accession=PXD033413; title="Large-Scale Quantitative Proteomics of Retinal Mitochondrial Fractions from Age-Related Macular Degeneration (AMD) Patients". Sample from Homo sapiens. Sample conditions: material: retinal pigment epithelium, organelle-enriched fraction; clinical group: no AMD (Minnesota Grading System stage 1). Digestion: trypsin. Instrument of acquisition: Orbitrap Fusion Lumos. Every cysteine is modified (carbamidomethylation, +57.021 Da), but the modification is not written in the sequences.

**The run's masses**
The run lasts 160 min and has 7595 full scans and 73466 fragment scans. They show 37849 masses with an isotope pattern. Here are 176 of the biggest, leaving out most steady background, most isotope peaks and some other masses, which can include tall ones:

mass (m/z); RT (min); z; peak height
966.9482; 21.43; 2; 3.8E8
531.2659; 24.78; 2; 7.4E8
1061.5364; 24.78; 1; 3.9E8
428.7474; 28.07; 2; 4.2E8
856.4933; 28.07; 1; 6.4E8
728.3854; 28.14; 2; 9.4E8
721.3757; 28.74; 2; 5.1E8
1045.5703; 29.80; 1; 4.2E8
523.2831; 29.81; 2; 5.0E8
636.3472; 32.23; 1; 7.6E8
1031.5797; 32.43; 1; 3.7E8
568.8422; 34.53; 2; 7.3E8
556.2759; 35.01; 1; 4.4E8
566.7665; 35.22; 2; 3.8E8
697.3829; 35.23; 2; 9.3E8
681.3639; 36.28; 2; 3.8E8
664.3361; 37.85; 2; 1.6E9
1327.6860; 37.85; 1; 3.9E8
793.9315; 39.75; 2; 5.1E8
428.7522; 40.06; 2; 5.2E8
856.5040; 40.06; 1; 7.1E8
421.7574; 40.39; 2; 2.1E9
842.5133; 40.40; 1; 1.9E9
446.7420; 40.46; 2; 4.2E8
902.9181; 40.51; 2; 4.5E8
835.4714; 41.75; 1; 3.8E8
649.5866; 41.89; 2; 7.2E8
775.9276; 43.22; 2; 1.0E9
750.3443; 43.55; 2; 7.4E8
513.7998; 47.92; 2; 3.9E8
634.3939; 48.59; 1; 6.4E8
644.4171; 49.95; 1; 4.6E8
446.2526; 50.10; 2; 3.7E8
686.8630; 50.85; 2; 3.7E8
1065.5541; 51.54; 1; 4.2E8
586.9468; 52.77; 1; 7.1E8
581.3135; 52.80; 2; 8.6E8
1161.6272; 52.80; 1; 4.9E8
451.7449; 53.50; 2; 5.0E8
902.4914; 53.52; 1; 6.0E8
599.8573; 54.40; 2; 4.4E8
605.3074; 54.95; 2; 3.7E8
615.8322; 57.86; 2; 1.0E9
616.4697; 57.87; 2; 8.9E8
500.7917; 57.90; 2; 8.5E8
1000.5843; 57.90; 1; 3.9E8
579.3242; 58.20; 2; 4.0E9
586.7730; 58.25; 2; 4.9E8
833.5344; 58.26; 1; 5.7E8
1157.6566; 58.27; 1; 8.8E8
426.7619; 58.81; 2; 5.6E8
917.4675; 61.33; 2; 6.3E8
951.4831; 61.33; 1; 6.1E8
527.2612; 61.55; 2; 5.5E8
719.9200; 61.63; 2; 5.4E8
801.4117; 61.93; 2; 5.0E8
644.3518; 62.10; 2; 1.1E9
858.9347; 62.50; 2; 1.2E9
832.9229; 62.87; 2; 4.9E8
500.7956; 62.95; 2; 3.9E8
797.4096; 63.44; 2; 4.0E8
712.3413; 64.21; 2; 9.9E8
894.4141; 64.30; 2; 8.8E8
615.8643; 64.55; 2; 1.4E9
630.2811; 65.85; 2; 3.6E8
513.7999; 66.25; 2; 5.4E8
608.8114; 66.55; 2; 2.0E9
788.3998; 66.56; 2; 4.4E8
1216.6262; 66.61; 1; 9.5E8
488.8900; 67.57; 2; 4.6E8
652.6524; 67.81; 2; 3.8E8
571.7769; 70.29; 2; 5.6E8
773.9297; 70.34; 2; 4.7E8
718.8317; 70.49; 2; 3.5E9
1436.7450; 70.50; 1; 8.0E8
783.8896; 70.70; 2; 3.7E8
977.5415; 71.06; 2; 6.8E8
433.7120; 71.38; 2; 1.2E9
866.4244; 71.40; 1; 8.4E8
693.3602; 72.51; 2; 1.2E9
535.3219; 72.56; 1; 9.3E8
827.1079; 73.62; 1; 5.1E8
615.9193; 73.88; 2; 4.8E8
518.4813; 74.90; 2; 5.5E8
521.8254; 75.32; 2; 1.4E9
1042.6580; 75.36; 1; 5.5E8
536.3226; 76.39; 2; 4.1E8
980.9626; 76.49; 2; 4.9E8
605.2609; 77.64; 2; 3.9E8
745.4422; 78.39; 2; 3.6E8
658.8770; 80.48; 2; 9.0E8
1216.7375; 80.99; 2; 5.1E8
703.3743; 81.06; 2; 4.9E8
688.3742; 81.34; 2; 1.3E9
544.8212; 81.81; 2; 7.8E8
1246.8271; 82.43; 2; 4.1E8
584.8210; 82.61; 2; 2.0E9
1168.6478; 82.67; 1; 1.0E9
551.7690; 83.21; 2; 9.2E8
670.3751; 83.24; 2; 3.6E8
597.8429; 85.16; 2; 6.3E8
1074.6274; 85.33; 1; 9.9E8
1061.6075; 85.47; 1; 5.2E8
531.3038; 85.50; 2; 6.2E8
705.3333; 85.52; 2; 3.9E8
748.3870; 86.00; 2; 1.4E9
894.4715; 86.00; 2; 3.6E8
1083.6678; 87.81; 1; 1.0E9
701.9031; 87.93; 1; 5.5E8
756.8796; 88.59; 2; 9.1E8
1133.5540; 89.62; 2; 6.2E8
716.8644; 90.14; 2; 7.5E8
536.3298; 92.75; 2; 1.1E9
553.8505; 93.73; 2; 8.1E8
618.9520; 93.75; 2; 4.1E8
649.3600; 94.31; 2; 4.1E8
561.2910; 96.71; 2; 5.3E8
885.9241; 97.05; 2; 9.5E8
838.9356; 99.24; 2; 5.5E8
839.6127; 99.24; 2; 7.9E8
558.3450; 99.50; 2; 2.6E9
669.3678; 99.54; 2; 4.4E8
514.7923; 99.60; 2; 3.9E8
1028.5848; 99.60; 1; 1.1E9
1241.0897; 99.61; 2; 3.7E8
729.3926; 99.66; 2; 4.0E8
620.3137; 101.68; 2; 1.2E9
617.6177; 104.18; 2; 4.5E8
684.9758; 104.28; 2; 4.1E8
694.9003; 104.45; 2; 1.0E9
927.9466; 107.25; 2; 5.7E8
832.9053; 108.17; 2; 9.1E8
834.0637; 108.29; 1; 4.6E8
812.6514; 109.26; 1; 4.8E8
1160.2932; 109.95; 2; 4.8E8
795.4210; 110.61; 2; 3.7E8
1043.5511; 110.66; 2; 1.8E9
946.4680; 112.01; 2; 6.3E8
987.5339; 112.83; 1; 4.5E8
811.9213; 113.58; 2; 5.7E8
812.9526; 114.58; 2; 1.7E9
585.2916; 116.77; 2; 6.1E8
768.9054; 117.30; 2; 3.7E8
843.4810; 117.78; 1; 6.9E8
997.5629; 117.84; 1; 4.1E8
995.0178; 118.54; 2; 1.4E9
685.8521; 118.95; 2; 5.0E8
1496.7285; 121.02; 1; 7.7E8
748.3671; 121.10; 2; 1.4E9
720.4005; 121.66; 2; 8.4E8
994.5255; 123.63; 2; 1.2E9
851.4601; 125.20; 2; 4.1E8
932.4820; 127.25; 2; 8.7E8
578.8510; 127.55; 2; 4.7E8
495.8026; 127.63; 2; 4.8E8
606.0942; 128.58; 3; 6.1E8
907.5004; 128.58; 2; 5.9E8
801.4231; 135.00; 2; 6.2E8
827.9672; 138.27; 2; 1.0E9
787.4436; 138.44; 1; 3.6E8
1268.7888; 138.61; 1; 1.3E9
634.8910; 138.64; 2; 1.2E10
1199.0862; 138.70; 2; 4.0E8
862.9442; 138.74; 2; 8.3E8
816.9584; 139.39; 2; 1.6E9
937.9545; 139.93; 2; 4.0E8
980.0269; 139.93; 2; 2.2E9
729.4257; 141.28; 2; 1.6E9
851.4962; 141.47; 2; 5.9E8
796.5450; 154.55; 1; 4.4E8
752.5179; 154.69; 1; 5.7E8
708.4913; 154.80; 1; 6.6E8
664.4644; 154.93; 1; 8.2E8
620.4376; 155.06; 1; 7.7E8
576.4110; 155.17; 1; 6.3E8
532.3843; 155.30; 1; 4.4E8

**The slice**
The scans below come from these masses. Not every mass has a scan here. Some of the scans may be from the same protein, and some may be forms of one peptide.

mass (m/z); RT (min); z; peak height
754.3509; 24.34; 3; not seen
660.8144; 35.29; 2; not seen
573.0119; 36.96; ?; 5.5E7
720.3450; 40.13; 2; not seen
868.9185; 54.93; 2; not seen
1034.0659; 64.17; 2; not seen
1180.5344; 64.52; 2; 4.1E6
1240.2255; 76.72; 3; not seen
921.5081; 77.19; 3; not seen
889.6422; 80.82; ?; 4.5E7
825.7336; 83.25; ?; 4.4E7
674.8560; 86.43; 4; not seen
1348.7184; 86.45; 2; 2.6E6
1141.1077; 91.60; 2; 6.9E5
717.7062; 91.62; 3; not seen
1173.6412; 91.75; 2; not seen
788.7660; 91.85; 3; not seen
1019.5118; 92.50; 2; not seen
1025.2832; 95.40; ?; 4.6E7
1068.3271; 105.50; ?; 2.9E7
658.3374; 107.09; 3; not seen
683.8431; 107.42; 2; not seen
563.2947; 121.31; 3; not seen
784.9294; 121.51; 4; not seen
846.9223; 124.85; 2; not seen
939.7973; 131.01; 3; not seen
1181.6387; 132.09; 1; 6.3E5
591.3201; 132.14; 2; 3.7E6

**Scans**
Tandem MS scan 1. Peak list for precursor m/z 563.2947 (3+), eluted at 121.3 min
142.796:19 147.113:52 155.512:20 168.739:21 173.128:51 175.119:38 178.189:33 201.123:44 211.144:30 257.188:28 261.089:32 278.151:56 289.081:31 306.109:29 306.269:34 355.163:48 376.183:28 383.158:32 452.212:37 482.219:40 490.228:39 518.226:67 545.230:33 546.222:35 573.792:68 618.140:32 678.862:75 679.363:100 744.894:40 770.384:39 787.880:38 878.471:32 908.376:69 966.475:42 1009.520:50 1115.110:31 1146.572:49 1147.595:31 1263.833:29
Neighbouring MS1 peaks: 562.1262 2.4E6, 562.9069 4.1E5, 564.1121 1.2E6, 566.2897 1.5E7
Assigned peaks:
ion	m/z
y1 +K	147.113
y2 +M	278.151
y7	878.471
y8 +M	1009.520
y9 +H	1146.572
y9++	573.792
y11++ +PL	678.862
b2 +IS	201.123
b6	679.363
a2	173.128
Hits:
  ISMPLHMSTWIIMK | high
From: Mitochondrial glutathione transporter SLC25A40 (SLC25A40, Q8TBP6)

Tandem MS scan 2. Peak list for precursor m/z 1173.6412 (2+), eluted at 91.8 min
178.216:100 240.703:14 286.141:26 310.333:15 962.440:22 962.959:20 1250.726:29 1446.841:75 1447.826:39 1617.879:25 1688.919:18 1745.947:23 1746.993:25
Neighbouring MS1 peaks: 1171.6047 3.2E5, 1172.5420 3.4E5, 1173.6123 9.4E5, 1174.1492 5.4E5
Assigned peaks:
ion	m/z
y12	1250.726
y14 +PV	1446.841
y16 +GN	1617.879
y17 +A	1688.919
y18 +G	1745.947
b3 +ADV	286.141
Hits:
  ADVLTTGAGNPVGD[Dehydrated]KLNVITVGPR | very low
  ADVLTTGAGNPVGDKLNVIT[Dehydrated]VGPR | very low
From: Catalase (CAT, P04040), if the peptide is right

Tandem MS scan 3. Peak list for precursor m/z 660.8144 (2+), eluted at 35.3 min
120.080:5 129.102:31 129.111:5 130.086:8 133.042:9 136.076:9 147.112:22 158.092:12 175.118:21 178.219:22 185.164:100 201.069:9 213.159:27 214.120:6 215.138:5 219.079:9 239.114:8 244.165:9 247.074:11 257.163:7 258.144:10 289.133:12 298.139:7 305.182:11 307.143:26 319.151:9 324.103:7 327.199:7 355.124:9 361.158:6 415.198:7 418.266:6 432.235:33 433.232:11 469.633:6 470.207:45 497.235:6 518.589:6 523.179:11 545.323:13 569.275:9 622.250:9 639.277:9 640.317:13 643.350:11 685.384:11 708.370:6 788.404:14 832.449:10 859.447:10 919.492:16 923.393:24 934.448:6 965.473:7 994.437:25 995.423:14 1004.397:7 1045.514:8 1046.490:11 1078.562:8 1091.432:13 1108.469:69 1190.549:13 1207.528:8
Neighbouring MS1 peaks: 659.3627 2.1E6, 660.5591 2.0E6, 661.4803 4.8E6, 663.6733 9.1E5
Assigned peaks:
ion	m/z
y1 +K	147.112
y2 +C	307.143
y3 +Y	470.207
y4 +V	569.275
y5 +A	640.317
y8 +N[Ammonia-loss]GE	923.393
y9 +A	994.437
y10 +N	1108.469
y11 +V	1207.528
b2 +LV	213.159
b3 +N	327.199
y1-H2O	129.102
y1-NH3	130.086
y2-H2O	289.133
y10-NH3	1091.432
a2	185.164
internal VN	214.120
internal YC	324.103
internal AN[Ammonia-loss]GE	355.124
Imm-C(cam)	133.042
Imm-Y	136.076
Hits:
  LVNAN[Ammonia-loss]GEAVYCK | medium
From: Catalase (CAT, P04040), if the peptide is right

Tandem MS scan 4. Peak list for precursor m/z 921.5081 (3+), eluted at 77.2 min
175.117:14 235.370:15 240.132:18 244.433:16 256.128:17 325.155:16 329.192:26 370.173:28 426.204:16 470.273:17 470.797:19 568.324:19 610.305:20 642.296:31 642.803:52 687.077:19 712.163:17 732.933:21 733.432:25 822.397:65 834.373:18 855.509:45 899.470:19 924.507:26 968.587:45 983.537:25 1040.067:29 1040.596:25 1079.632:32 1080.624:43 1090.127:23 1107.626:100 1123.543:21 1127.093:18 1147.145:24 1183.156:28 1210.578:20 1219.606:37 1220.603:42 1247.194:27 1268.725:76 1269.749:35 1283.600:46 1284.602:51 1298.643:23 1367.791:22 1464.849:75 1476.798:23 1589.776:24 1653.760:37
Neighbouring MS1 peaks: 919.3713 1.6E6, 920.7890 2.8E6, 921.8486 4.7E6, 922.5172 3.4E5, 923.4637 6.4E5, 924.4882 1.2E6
Assigned peaks:
ion	m/z
y1 +R	175.117
y3 +GP	329.192
y8	855.509
y9 +L	968.587
y12 +GDK	1268.725
y13 +V	1367.791
y14 +P	1464.849
y14++	732.933
y20++	983.537
y21++ +L	1040.067
y23++ +DV	1147.145
b5	470.273
y19-NH3++	924.507
y22-H2O++	1080.624
b16-H2O	1476.798
y14++ iso1	733.432
Hits:
  AAQKADVLTTGAGNPVGDKLNVITVGPR | fairly high
From: Catalase (CAT, P04040)

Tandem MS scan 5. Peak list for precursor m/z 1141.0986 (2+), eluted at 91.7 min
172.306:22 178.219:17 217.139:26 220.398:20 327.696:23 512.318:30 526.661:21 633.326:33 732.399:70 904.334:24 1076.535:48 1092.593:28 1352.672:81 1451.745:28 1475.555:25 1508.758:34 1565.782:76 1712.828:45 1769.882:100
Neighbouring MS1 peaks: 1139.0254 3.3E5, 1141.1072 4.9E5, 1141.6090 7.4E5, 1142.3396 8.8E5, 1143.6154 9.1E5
Assigned peaks:
ion	m/z
y7	633.326
y8 +V	732.399
y11 +QTD	1076.535
y13 +YI	1352.672
y14 +V	1451.745
y15 +G	1508.758
y16 +G	1565.782
y17 +F	1712.828
y18 +G	1769.882
b5	512.318
b11	1092.593
Hits:
  KAAQLGFGGVYIQTDVGGSGLSR | fairly high
From: Isobutyryl-CoA dehydrogenase, mitochondrial (ACAD8, Q9UKU7)

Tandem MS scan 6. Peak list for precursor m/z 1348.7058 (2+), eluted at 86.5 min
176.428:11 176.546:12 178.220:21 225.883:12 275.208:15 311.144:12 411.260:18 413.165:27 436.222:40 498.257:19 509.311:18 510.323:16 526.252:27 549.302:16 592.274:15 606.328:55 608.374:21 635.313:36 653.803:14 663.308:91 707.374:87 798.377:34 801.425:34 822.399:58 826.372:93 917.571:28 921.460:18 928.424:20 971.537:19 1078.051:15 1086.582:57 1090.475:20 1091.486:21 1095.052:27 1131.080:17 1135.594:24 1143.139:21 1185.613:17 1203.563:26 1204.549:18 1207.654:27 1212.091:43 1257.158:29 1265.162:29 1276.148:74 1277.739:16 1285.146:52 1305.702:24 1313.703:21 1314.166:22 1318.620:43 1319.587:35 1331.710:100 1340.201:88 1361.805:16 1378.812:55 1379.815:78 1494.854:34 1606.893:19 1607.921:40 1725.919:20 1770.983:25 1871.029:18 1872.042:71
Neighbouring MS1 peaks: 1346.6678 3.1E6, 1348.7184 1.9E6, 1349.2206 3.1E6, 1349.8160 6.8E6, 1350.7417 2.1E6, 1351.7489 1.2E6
Assigned peaks:
ion	m/z
y2 +KK	275.208
y4 +AY	509.311
y5 +V	608.374
y8 +PVI	917.571
y12	1378.812
y16	1871.029
b4	413.165
b5 +L	526.252
b6 +H	663.308
b7 +Y	826.372
b9 +TY	1090.475
b10 +L	1203.563
b11 +D	1318.620
y12-NH3	1361.805
a5	498.257
a6	635.313
a7	798.377
prec-NH3++	1340.201
internal PDELH	592.274
b9 iso1	1091.486
y12 iso1	1379.815
Hits:
  APDELHYTYLDTFGRPVIVAYKK | high
From: Dolichyl-diphosphooligosaccharide--protein glycosyltransferase subunit 1 (RPN1, P04843)

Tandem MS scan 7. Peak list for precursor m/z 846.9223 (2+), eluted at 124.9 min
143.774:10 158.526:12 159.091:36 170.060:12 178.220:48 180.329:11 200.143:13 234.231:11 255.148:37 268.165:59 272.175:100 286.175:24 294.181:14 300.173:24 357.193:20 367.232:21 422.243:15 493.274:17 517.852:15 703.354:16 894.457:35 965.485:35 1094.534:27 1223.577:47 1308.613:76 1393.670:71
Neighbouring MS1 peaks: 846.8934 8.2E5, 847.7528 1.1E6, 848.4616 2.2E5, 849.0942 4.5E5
Assigned peaks:
ion	m/z
y2 +FK	294.181
y3 +Q	422.243
y4 +A	493.274
y7 +CQL	894.457
y8 +A	965.485
y9 +E	1094.534
y10 +E	1223.577
y12 +GL	1393.670
b2 +WL	300.173
b3 +G	357.193
a2	272.175
Imm-W	159.091
Hits:
  WLGLEEACQLAQFK | high
From: Bis(5'-nucleosyl)-tetraphosphatase [asymmetrical] (NUDT2, P50583)

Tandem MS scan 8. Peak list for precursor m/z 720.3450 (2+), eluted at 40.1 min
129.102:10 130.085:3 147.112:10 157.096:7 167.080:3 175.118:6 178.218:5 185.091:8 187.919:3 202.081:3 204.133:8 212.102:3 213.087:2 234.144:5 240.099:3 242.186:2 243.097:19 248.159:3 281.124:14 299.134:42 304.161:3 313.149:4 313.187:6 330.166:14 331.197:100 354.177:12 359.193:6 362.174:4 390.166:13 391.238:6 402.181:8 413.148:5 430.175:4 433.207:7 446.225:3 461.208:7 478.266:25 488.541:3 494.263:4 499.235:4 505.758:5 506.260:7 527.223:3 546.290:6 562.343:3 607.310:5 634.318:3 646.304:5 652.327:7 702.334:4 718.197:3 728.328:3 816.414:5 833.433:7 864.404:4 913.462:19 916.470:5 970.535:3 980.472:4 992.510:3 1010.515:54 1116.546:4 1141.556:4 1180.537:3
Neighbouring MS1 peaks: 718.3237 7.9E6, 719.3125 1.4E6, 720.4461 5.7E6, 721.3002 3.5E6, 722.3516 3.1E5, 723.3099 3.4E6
Assigned peaks:
ion	m/z
y1 +K	147.112
y3 +PD	359.193
y4 +S	446.225
y6 +EA	646.304
y8 +GI	816.414
y9 +P	913.462
y10 +P	1010.515
y10++	505.758
y11 +M	1141.556
b2 +PS	185.091
b3 +N	299.134
b4 +M	430.175
b5 +P	527.223
y1-H2O	129.102
y1-NH3	130.085
y10-H2O	992.510
b2-H2O	167.080
b3-H2O	281.124
b4-NH3	413.148
a2	157.096
a4	402.181
a5	499.235
internal PPGIE	494.263
Hits:
  PSNMPPGIEASPDK | high
From: Catalase (CAT, P04040)

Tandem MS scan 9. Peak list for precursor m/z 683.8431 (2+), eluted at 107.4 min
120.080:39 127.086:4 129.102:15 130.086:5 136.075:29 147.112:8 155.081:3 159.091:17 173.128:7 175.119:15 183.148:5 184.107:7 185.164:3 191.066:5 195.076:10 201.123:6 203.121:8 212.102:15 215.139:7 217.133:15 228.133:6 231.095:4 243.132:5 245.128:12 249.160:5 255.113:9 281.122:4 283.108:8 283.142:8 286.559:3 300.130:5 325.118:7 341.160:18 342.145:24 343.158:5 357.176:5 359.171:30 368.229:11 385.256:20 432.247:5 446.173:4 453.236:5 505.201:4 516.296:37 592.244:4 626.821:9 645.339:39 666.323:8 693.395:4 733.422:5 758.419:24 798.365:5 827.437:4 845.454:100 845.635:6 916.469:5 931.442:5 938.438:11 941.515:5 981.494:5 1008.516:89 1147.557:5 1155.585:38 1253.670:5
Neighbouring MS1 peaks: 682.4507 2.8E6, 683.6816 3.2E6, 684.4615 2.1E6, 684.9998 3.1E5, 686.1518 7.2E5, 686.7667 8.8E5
Assigned peaks:
ion	m/z
y1 +R	175.119
y3 +PI	385.256
y4 +M	516.296
y5 +E	645.339
y6 +L	758.419
y7 +S	845.454
y8 +Y	1008.516
y9 +F	1155.585
y10++ +P	626.821
b2 +NP	212.102
b3 +F	359.171
y3-NH3	368.229
y7-H2O	827.437
b2-NH3	195.076
b3-H2O	341.160
b3-NH3	342.145
b5-NH3	592.244
a2	184.107
internal SL-CO	173.128
internal SL	201.123
internal LE-CO	215.139
internal PF-CO	217.133
internal LE	243.132
internal PF	245.128
Imm-F	120.080
Imm-Y	136.075
Hits:
  NPFYSLEMPIR | high
From: Trafficking protein particle complex subunit 4 (TRAPPC4, Q9Y296)

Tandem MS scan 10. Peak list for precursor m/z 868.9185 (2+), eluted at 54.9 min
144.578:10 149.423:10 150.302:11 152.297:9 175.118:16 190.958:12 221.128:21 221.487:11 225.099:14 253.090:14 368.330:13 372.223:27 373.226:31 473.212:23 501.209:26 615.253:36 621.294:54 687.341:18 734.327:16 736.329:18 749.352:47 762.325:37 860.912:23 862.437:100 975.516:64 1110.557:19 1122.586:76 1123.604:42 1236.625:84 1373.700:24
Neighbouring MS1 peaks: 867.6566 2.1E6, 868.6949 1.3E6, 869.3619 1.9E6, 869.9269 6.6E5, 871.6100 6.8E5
Assigned peaks:
ion	m/z
y1 +R	175.118
y6	621.294
y7 +Q	749.352
y8 +L	862.437
y9 +I	975.516
y10 +F	1122.586
y11 +N	1236.625
y12 +H	1373.700
y12++	687.341
b4	501.209
b5 +N	615.253
b6 +F	762.325
a2	221.128
a4	473.212
a6	734.327
Hits:
  TFN[Deamidated]HNFILQGSSTNR | fairly high
From: Rab effector MyRIP (MYRIP, Q8NFW9)

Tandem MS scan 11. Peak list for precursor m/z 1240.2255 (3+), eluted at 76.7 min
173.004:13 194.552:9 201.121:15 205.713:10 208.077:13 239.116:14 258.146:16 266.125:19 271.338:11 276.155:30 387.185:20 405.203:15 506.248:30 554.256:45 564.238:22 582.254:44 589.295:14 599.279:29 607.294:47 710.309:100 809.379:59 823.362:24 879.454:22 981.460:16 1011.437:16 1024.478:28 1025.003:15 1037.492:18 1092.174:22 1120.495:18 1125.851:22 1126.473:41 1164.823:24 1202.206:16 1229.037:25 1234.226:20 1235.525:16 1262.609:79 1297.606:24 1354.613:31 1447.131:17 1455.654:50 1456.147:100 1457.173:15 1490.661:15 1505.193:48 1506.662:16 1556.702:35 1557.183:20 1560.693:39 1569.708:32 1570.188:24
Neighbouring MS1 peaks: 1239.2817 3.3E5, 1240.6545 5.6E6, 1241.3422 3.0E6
Assigned peaks:
ion	m/z
y2 +EK	276.155
y3 +E	405.203
y4 +T	506.248
y5 +T	607.294
y7 +TD	823.362
y9 +TL	1037.492
y11 +PQ	1262.609
y18++	1024.478
y24++	1354.613
y26++ +SD	1455.654
y27++ +V	1505.193
y30+++ +THQ	1125.851
b5	582.254
b6 +Q	710.309
b7 +V	809.379
b9 +SD	1011.437
b10 +D	1126.473
b14	1556.702
b22++	1229.037
y2-H2O	258.146
y3-H2O	387.185
y26-NH3++	1447.131
y28-NH3++	1560.693
b5-H2O	564.238
b27-NH3++	1490.661
a2	201.121
a5	554.256
prec-H2O+++	1234.226
internal TH	239.116
internal HQ	266.125
y26++ iso1	1456.147
Hits:
  DLDTHQVSDDLSETDISNEARDPQTLTDTTEEK | fairly high
From: Rab effector MyRIP (MYRIP, Q8NFW9)

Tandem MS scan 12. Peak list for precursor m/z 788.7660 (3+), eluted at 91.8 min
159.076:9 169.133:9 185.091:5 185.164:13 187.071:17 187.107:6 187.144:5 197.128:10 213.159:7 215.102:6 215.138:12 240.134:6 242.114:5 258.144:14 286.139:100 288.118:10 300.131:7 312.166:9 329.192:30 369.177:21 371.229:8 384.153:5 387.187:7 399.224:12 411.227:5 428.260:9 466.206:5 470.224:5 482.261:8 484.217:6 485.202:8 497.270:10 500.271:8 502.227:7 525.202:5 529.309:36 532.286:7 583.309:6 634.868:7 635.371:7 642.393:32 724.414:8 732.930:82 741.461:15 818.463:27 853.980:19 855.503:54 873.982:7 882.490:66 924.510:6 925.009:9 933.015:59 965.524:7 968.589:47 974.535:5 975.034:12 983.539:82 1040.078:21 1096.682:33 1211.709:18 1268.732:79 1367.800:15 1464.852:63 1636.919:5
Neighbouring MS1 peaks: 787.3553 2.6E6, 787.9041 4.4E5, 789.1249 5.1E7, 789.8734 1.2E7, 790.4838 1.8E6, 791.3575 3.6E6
Against scan 4, the neutral mass is about 398.23 Da lighter. Shared peaks include that scan's y8, y9, y12, y13, y14, y14++, y20++ and y21++.
Assigned peaks:
ion	m/z
y3 +GPR	329.192
y4 +V	428.260
y5 +T	529.309
y6 +I	642.393
y7 +V	741.461
y8 +N	855.503
y9 +L	968.589
y10 +K	1096.682
y11 +D	1211.709
y12 +G	1268.732
y12++	634.868
y13 +V	1367.800
y14 +P	1464.852
y14++	732.930
y16++ +GN	818.463
y17++ +A	853.980
y18++ +G	882.490
y19++ +T	933.015
y20++ +T	983.539
y21++ +L	1040.078
b2 +AD	187.071
b3 +V	286.139
b4 +L	399.224
b5 +T	500.271
y3-NH3	312.166
y14-NH3++	724.414
y18-NH3++	873.982
y20-H2O++	974.535
y20-NH3++	975.034
b5-H2O	482.261
b6-H2O	583.309
a2	159.076
a3	258.144
a4	371.229
internal PV-CO	169.133
internal VL-CO	185.164
internal DV-CO	187.107
internal LT-CO	187.144
internal PV	197.128
internal VL	213.159
internal DV	215.102
internal LT	215.138
internal GAGN	300.131
internal PVGD	369.177
internal PVGDK	497.270
y12++ iso1	635.371
Hits:
  ADVLTTGAGNPVGDKLNVITVGPR | high
From: Catalase (CAT, P04040)

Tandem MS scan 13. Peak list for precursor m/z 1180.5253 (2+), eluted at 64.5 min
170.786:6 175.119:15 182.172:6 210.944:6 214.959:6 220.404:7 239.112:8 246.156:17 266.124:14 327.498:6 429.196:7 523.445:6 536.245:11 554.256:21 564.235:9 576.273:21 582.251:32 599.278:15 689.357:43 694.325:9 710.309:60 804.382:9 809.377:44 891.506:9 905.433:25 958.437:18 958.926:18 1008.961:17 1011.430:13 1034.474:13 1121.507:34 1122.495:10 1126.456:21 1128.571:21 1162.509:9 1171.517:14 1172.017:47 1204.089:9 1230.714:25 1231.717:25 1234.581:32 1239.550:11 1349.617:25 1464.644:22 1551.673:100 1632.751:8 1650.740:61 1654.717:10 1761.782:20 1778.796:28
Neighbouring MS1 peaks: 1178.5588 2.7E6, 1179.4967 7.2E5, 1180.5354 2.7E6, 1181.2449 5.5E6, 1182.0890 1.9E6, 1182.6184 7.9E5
Against scan 11, the neutral mass is about 1358.62 Da lighter. The peaks in common include scan 11's b5, b6, b7, b9 and b10.
Assigned peaks:
ion	m/z
y1 +R	175.119
y2 +A	246.156
y5 +SNE	576.273
y6 +I	689.357
y7 +D	804.382
y8 +T	905.433
y9 +E	1034.474
y10 +S	1121.507
y11 +L	1234.581
y12 +D	1349.617
y13 +D	1464.644
y14 +S	1551.673
y15 +V	1650.740
y16 +Q	1778.796
y17++ +H	958.437
y18++ +T	1008.961
b5	582.251
b6 +Q	710.309
b7 +V	809.377
b9 +SD	1011.430
b10 +D	1126.456
b11 +L	1239.550
y16-NH3	1761.782
b5-H2O	564.235
a5	554.256
prec-H2O++	1171.517
prec-NH3++	1172.017
internal TH	239.112
internal HQ	266.124
Hits:
  DLDTHQVSDDLSETDISNEAR | high
From: Rab effector MyRIP (MYRIP, Q8NFW9)

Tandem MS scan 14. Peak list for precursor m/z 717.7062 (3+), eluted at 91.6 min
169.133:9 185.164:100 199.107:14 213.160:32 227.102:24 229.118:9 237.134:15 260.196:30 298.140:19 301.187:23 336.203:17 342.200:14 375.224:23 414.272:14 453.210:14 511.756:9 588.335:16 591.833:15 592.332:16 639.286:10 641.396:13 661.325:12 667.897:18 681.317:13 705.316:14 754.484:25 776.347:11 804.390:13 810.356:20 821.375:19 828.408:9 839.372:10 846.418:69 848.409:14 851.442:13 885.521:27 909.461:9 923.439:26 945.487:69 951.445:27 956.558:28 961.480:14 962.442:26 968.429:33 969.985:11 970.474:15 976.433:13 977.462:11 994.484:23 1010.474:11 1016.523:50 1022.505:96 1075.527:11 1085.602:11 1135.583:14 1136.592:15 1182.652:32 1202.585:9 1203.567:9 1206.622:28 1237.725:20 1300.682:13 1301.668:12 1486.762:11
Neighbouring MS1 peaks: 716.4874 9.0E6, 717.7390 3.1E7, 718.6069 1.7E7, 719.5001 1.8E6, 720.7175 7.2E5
Assigned peaks:
ion	m/z
y2 +LK	260.196
y3 +D	375.224
y5 +NV	588.335
y7 +EE	846.418
y8 +V	945.487
y9 +A	1016.523
y12 +GNI	1300.682
y13 +W	1486.762
y17++	969.985
b2 +VI	213.160
b3 +E	342.200
b7	851.442
b9 +GN	1022.505
b9++	511.756
b10 +I	1135.583
b11 +A	1206.622
y7-H2O	828.408
b18-NH3++	994.484
a2	185.164
internal EV	229.118
internal EVSH	453.210
b10 iso1	1136.592
Hits:
  VIEVSHWGNIAVEENVDLK | high
From: Dolichyl-diphosphooligosaccharide--protein glycosyltransferase subunit 1 (RPN1, P04843)

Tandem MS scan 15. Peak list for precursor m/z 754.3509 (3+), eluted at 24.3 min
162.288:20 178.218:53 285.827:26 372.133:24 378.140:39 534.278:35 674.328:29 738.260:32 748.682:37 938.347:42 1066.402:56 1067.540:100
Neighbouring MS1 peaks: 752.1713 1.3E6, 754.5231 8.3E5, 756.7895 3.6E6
Assigned peaks:
ion	m/z
y10	1067.540
y10++	534.278
y19+++	674.328
b3 +[Gln->pyro-Glu]-QEH	378.140
b7	738.260
b9 +EA	938.347
b10 +Q	1066.402
prec-NH3+++	748.682
Hits:
  [Gln->pyro-Glu]-QEHSGSEEAQKPNLEGSVSHK | fairly high
From: Peroxisome assembly protein 26 (PEX26, Q7Z412)

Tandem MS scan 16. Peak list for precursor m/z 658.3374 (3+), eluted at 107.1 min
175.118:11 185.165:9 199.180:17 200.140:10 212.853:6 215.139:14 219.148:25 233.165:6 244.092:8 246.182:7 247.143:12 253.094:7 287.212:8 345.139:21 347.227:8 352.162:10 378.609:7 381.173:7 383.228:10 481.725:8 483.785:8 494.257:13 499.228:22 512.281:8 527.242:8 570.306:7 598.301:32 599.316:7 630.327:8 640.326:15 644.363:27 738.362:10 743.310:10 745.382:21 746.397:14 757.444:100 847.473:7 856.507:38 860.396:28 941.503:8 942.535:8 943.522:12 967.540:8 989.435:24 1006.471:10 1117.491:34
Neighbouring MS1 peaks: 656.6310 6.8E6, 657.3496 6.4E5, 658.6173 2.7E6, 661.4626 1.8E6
Assigned peaks:
ion	m/z
y2 +VK	246.182
y3 +T	347.227
y6 +D[Dehydrated]SL	644.363
y7 +I	757.444
y8 +V	856.507
b2 +FV	247.143
b4 +DH	499.228
b5 +V	598.301
b6 +F	745.382
b7 +D	860.396
b8 +E	989.435
b9 +Q	1117.491
y9-NH3	967.540
y9-H2O++	483.785
a2	219.148
a5	570.306
internal LT	215.139
internal DH	253.094
internal VDH	352.162
Hits:
  FVDHVFDEQVID[Dehydrated]SLTVK | medium
  FVDHVFDEQVIDS[Dehydrated]LTVK | very low
From: Dolichyl-diphosphooligosaccharide--protein glycosyltransferase subunit 1 (RPN1, P04843)

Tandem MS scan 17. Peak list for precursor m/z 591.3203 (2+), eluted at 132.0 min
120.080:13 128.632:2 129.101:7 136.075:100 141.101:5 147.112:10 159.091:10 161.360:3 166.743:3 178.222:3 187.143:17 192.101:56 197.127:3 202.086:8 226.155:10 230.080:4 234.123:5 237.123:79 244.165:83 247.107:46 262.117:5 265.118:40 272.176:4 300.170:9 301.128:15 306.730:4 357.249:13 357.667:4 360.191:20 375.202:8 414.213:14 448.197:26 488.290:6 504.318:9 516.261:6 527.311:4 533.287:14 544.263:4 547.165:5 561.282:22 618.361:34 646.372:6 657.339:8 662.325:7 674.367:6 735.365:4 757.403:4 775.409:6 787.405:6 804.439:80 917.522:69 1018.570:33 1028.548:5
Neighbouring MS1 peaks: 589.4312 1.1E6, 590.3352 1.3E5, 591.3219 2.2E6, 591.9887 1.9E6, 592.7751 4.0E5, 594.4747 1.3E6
Assigned peaks:
ion	m/z
y1 +K	147.112
y2 +P	244.165
y3 +L	357.249
y4 +F	504.318
y5 +N	618.361
y6 +W	804.439
y7 +L	917.522
y8 +T	1018.570
b2 +YT	265.118
y1-H2O	129.101
y2-H2O	226.155
y6-NH3	787.405
b2-H2O	247.107
b3-H2O	360.191
a2	237.123
internal NF-CO	234.123
internal NF	262.117
internal LW-CO	272.176
internal LW	300.170
internal WN	301.128
internal NFL	375.202
internal LWN	414.213
internal WNF	448.197
internal LWNF	561.282
Imm-F	120.080
Imm-Y	136.075
Imm-W	159.091
Hits:
  YTLWNFLPK | high
From: Phospholipid-transporting ATPase IG (ATP11C, Q8NB49)

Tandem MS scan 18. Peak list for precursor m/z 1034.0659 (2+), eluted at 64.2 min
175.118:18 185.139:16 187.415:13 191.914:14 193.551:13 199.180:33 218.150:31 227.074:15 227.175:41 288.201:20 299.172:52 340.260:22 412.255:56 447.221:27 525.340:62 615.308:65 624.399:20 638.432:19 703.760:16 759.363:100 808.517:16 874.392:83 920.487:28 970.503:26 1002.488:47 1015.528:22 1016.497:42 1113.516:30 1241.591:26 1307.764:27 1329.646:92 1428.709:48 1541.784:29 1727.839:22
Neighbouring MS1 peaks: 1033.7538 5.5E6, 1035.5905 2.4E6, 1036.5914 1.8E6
Assigned peaks:
ion	m/z
y2 +AK	218.150
y5 +GGD	447.221
y7 +PA	615.308
y9 +GS	759.363
y10 +N[Deamidated]	874.392
y11 +K	1002.488
y14 +AQQ	1329.646
y15 +V	1428.709
y16 +L	1541.784
y19++ +LNA	920.487
b2 +II	227.175
b3 +L	340.260
b5 +NA	525.340
b6 +L	638.432
b8 +VA	808.517
b12	1307.764
y12-NH3	1113.516
y13-NH3	1241.591
a2	199.180
internal LNA	299.172
internal ILNA	412.255
Hits:
  IILNALVAQQKN[Deamidated]GSPAGGDAK with an M+1 precursor | fairly high
From: Acyl-CoA:lysophosphatidylglycerol acyltransferase 1 (LPGAT1, Q92604)

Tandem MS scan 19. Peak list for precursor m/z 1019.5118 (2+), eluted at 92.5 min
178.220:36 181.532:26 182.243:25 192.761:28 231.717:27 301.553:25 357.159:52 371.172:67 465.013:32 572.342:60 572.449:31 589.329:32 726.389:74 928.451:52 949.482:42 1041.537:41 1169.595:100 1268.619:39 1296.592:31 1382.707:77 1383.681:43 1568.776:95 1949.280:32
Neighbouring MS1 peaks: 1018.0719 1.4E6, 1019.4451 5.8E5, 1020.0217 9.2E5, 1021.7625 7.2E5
Assigned peaks:
ion	m/z
y5	589.329
y6 +H	726.389
y8 +SD	928.451
y9 +L	1041.537
y10 +Q	1169.595
y12 +NV	1382.707
y13 +W	1568.776
b3 +LPC	371.172
internal PCV	357.159
Hits:
  LPCVWNVQLSDHTLAER | high
From: Xylosyl- and glucuronyltransferase LARGE2 (LARGE2, Q8N3Y3)

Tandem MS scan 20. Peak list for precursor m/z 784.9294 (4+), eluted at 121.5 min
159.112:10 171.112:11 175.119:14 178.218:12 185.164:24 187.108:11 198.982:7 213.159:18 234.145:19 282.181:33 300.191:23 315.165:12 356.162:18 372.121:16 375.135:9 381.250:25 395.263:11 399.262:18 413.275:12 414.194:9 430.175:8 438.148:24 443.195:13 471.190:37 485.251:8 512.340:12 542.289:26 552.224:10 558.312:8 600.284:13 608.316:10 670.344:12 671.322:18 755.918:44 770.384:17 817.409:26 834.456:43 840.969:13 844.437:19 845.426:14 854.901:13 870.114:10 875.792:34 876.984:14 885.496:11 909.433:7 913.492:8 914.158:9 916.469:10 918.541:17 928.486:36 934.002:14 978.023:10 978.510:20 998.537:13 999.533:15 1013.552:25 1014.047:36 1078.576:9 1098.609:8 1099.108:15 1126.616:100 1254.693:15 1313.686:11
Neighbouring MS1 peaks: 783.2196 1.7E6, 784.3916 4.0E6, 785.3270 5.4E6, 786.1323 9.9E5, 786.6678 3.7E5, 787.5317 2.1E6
Assigned peaks:
ion	m/z
y1 +R	175.119
y4 +MVH	542.289
y6 +GA	670.344
y7 +F	817.409
y8 +V	916.469
y10 +PL	1126.616
y11 +K	1254.693
y15++	834.456
y17++ +ST	928.486
y18++ +V	978.023
y19++ +A	1013.552
y21++ +GI	1098.609
y26+++	875.792
y27+++ +L	913.492
b2 +VL	213.159
b3 +S	300.191
b4 +V	399.262
b5 +L	512.340
b11	998.537
b3-H2O	282.181
b4-H2O	381.250
a2	185.164
internal SV-CO	159.112
internal GI	171.112
internal SV	187.108
internal LSVL	413.275
internal PSTQ	414.194
internal PGSGM	430.175
b11 iso1	999.533
y19++ iso1	1014.047
y21++ iso1	1099.108
Hits:
  VLSVLPGSGMGIAVSTPSTQKPLVFGAMVHR | high
From: GRAM domain-containing protein 4 (GRAMD4, Q6IC98)

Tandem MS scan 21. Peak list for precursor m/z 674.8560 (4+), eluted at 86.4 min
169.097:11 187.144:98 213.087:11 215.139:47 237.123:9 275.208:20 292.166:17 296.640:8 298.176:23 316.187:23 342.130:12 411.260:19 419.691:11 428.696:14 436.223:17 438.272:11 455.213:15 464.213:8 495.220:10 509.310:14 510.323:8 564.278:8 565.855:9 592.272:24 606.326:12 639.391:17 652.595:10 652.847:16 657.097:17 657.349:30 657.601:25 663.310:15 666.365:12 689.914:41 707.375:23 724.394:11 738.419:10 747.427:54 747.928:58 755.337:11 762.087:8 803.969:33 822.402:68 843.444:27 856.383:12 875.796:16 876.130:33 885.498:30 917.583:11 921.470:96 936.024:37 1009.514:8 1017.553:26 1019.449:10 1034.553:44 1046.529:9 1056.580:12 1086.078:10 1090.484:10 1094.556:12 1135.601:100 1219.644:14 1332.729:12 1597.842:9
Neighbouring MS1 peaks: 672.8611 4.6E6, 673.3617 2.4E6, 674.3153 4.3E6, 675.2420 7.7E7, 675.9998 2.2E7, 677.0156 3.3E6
Same neutral mass as scan 6, at another charge and at about the same time. Recurring here: scan 6's b6, b9, y2, y4 and y8.
Assigned peaks:
ion	m/z
y2 +KK	275.208
y3 +Y	438.272
y4 +A	509.310
y8	917.583
y10++ +GR	565.855
y11++ +F	639.391
y12++ +T	689.914
y13++ +D	747.427
y14++ +L	803.969
y15++ +Y	885.498
y16++ +T	936.024
y17++ +Y	1017.553
y18++ +H	1086.078
y18+++	724.394
y19+++ +L	762.087
y21+++ +DE	843.444
y22+++ +P	875.796
y22++++	657.097
b2 +AP	169.097
b6	663.310
b8++ +YT	464.213
b9 +Y	1090.484
b19++	1094.556
y13-H2O++	738.419
b8-H2O++	455.213
internal PDE	342.130
internal DELH	495.220
internal PDELH	592.272
internal PDELHY	755.337
y22++++ iso1	657.349
y22++++ iso2	657.601
y13++ iso1	747.928
y22+++ iso1	876.130
Hits:
  APDELHYTYLDTFGRPVIVAYKK | high
From: Dolichyl-diphosphooligosaccharide--protein glycosyltransferase subunit 1 (RPN1, P04843)
Further peaks fit a co-eluting peptide: TLTIVDTGIGMTK/2 at m/z 675.37, with b2 215.139, b3 316.187, y4 436.223, y6 606.326, y7 707.375, y8 822.402, y9 921.470, y10 1034.553, y11 1135.601

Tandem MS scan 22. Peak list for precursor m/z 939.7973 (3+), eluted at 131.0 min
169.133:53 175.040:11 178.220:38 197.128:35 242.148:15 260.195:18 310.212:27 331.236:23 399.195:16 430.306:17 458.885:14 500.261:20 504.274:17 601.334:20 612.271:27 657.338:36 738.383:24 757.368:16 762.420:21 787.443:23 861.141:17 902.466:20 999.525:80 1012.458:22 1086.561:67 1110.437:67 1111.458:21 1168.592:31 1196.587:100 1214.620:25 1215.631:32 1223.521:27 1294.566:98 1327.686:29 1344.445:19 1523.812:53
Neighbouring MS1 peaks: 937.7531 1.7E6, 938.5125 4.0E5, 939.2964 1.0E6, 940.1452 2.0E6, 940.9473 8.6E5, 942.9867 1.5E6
Assigned peaks:
ion	m/z
y2 +LK	260.195
y3 +A	331.236
y4 +V	430.306
y7 +GNW	787.443
y8 +D	902.466
y9 +P	999.525
y9++	500.261
y10 +S	1086.561
y11 +Q	1214.620
y12 +L	1327.686
y14 +PV	1523.812
y14++	762.420
b9	1110.437
b10 +L	1223.521
b10++	612.271
b11 +A	1294.566
b7-H3PO4++	399.195
b9-H3PO4	1012.458
b11-H3PO4	1196.587
internal PV-CO	169.133
internal PV	197.128
internal LQ	242.148
internal PVL	310.212
y11 iso1	1215.631
Hits:
  S[Phospho]VDRLDETNLAPVLQSPDGNWVALK | medium
  SVDRLDET[Phospho]NLAPVLQSPDGNWVALK | very low
From: Rab effector MyRIP (MYRIP, Q8NFW9), if the peptide is right

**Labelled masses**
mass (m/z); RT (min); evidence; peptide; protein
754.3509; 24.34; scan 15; [Gln->pyro-Glu]-QEHSGSEEAQKPNLEGSVSHK; PEX26
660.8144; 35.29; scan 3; LVNAN[Ammonia-loss]GEAVYCK (uncertain); CAT, if the peptide is right
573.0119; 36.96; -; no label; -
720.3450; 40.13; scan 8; PSNMPPGIEASPDK; CAT
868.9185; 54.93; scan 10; TFN[Deamidated]HNFILQGSSTNR; MYRIP
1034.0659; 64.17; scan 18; IILNALVAQQKN[Deamidated]GSPAGGDAK with an M+1 precursor; LPGAT1
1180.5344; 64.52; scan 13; DLDTHQVSDDLSETDISNEAR; MYRIP
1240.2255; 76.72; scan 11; DLDTHQVSDDLSETDISNEARDPQTLTDTTEEK; MYRIP
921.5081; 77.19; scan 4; AAQKADVLTTGAGNPVGDKLNVITVGPR; CAT
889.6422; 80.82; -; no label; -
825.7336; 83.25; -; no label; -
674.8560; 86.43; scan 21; APDELHYTYLDTFGRPVIVAYKK; RPN1
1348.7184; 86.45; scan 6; APDELHYTYLDTFGRPVIVAYKK; RPN1
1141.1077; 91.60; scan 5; KAAQLGFGGVYIQTDVGGSGLSR; ACAD8
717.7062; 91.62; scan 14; VIEVSHWGNIAVEENVDLK; RPN1
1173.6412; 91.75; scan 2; ADVLTTGAGNPVGD[Dehydrated]KLNVITVGPR (only a guess); CAT, if the peptide is right
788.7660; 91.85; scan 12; ADVLTTGAGNPVGDKLNVITVGPR; CAT
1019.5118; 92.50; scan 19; LPCVWNVQLSDHTLAER; LARGE2
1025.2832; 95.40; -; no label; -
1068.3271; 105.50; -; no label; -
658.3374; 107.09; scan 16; FVDHVFDEQVID[Dehydrated]SLTVK (site uncertain); RPN1
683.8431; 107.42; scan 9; NPFYSLEMPIR; TRAPPC4
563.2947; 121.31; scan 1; ISMPLHMSTWIIMK; SLC25A40
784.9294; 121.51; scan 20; VLSVLPGSGMGIAVSTPSTQKPLVFGAMVHR; GRAMD4
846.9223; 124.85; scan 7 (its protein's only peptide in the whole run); WLGLEEACQLAQFK; NUDT2 (rests on one peptide)
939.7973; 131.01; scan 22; S[Phospho]VDRLDETNLAPVLQSPDGNWVALK (uncertain); MYRIP, if the peptide is right
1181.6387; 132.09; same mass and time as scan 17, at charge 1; YTLWNFLPK; ATP11C
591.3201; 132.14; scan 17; YTLWNFLPK; ATP11C

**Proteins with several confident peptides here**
- Scans 4, 8 and 12: 3 peptides of Catalase (CAT, P04040). These scans cover residues 20-47 and 336-349 of its 527 residues. Scans 2 and 3 may belong here too.
- Scans 6, 14, 16 and 21: 3 peptides of Dolichyl-diphosphooligosaccharide--protein glycosyltransferase subunit 1 (RPN1, P04843). These scans cover residues 233-251, 355-371 and 392-414 of its 607 residues.
- Scans 10, 11 and 13: 3 peptides of Rab effector MyRIP (MYRIP, Q8NFW9). These scans cover residues 550-582 and 823-837 of its 859 residues. Scan 22 may belong here too.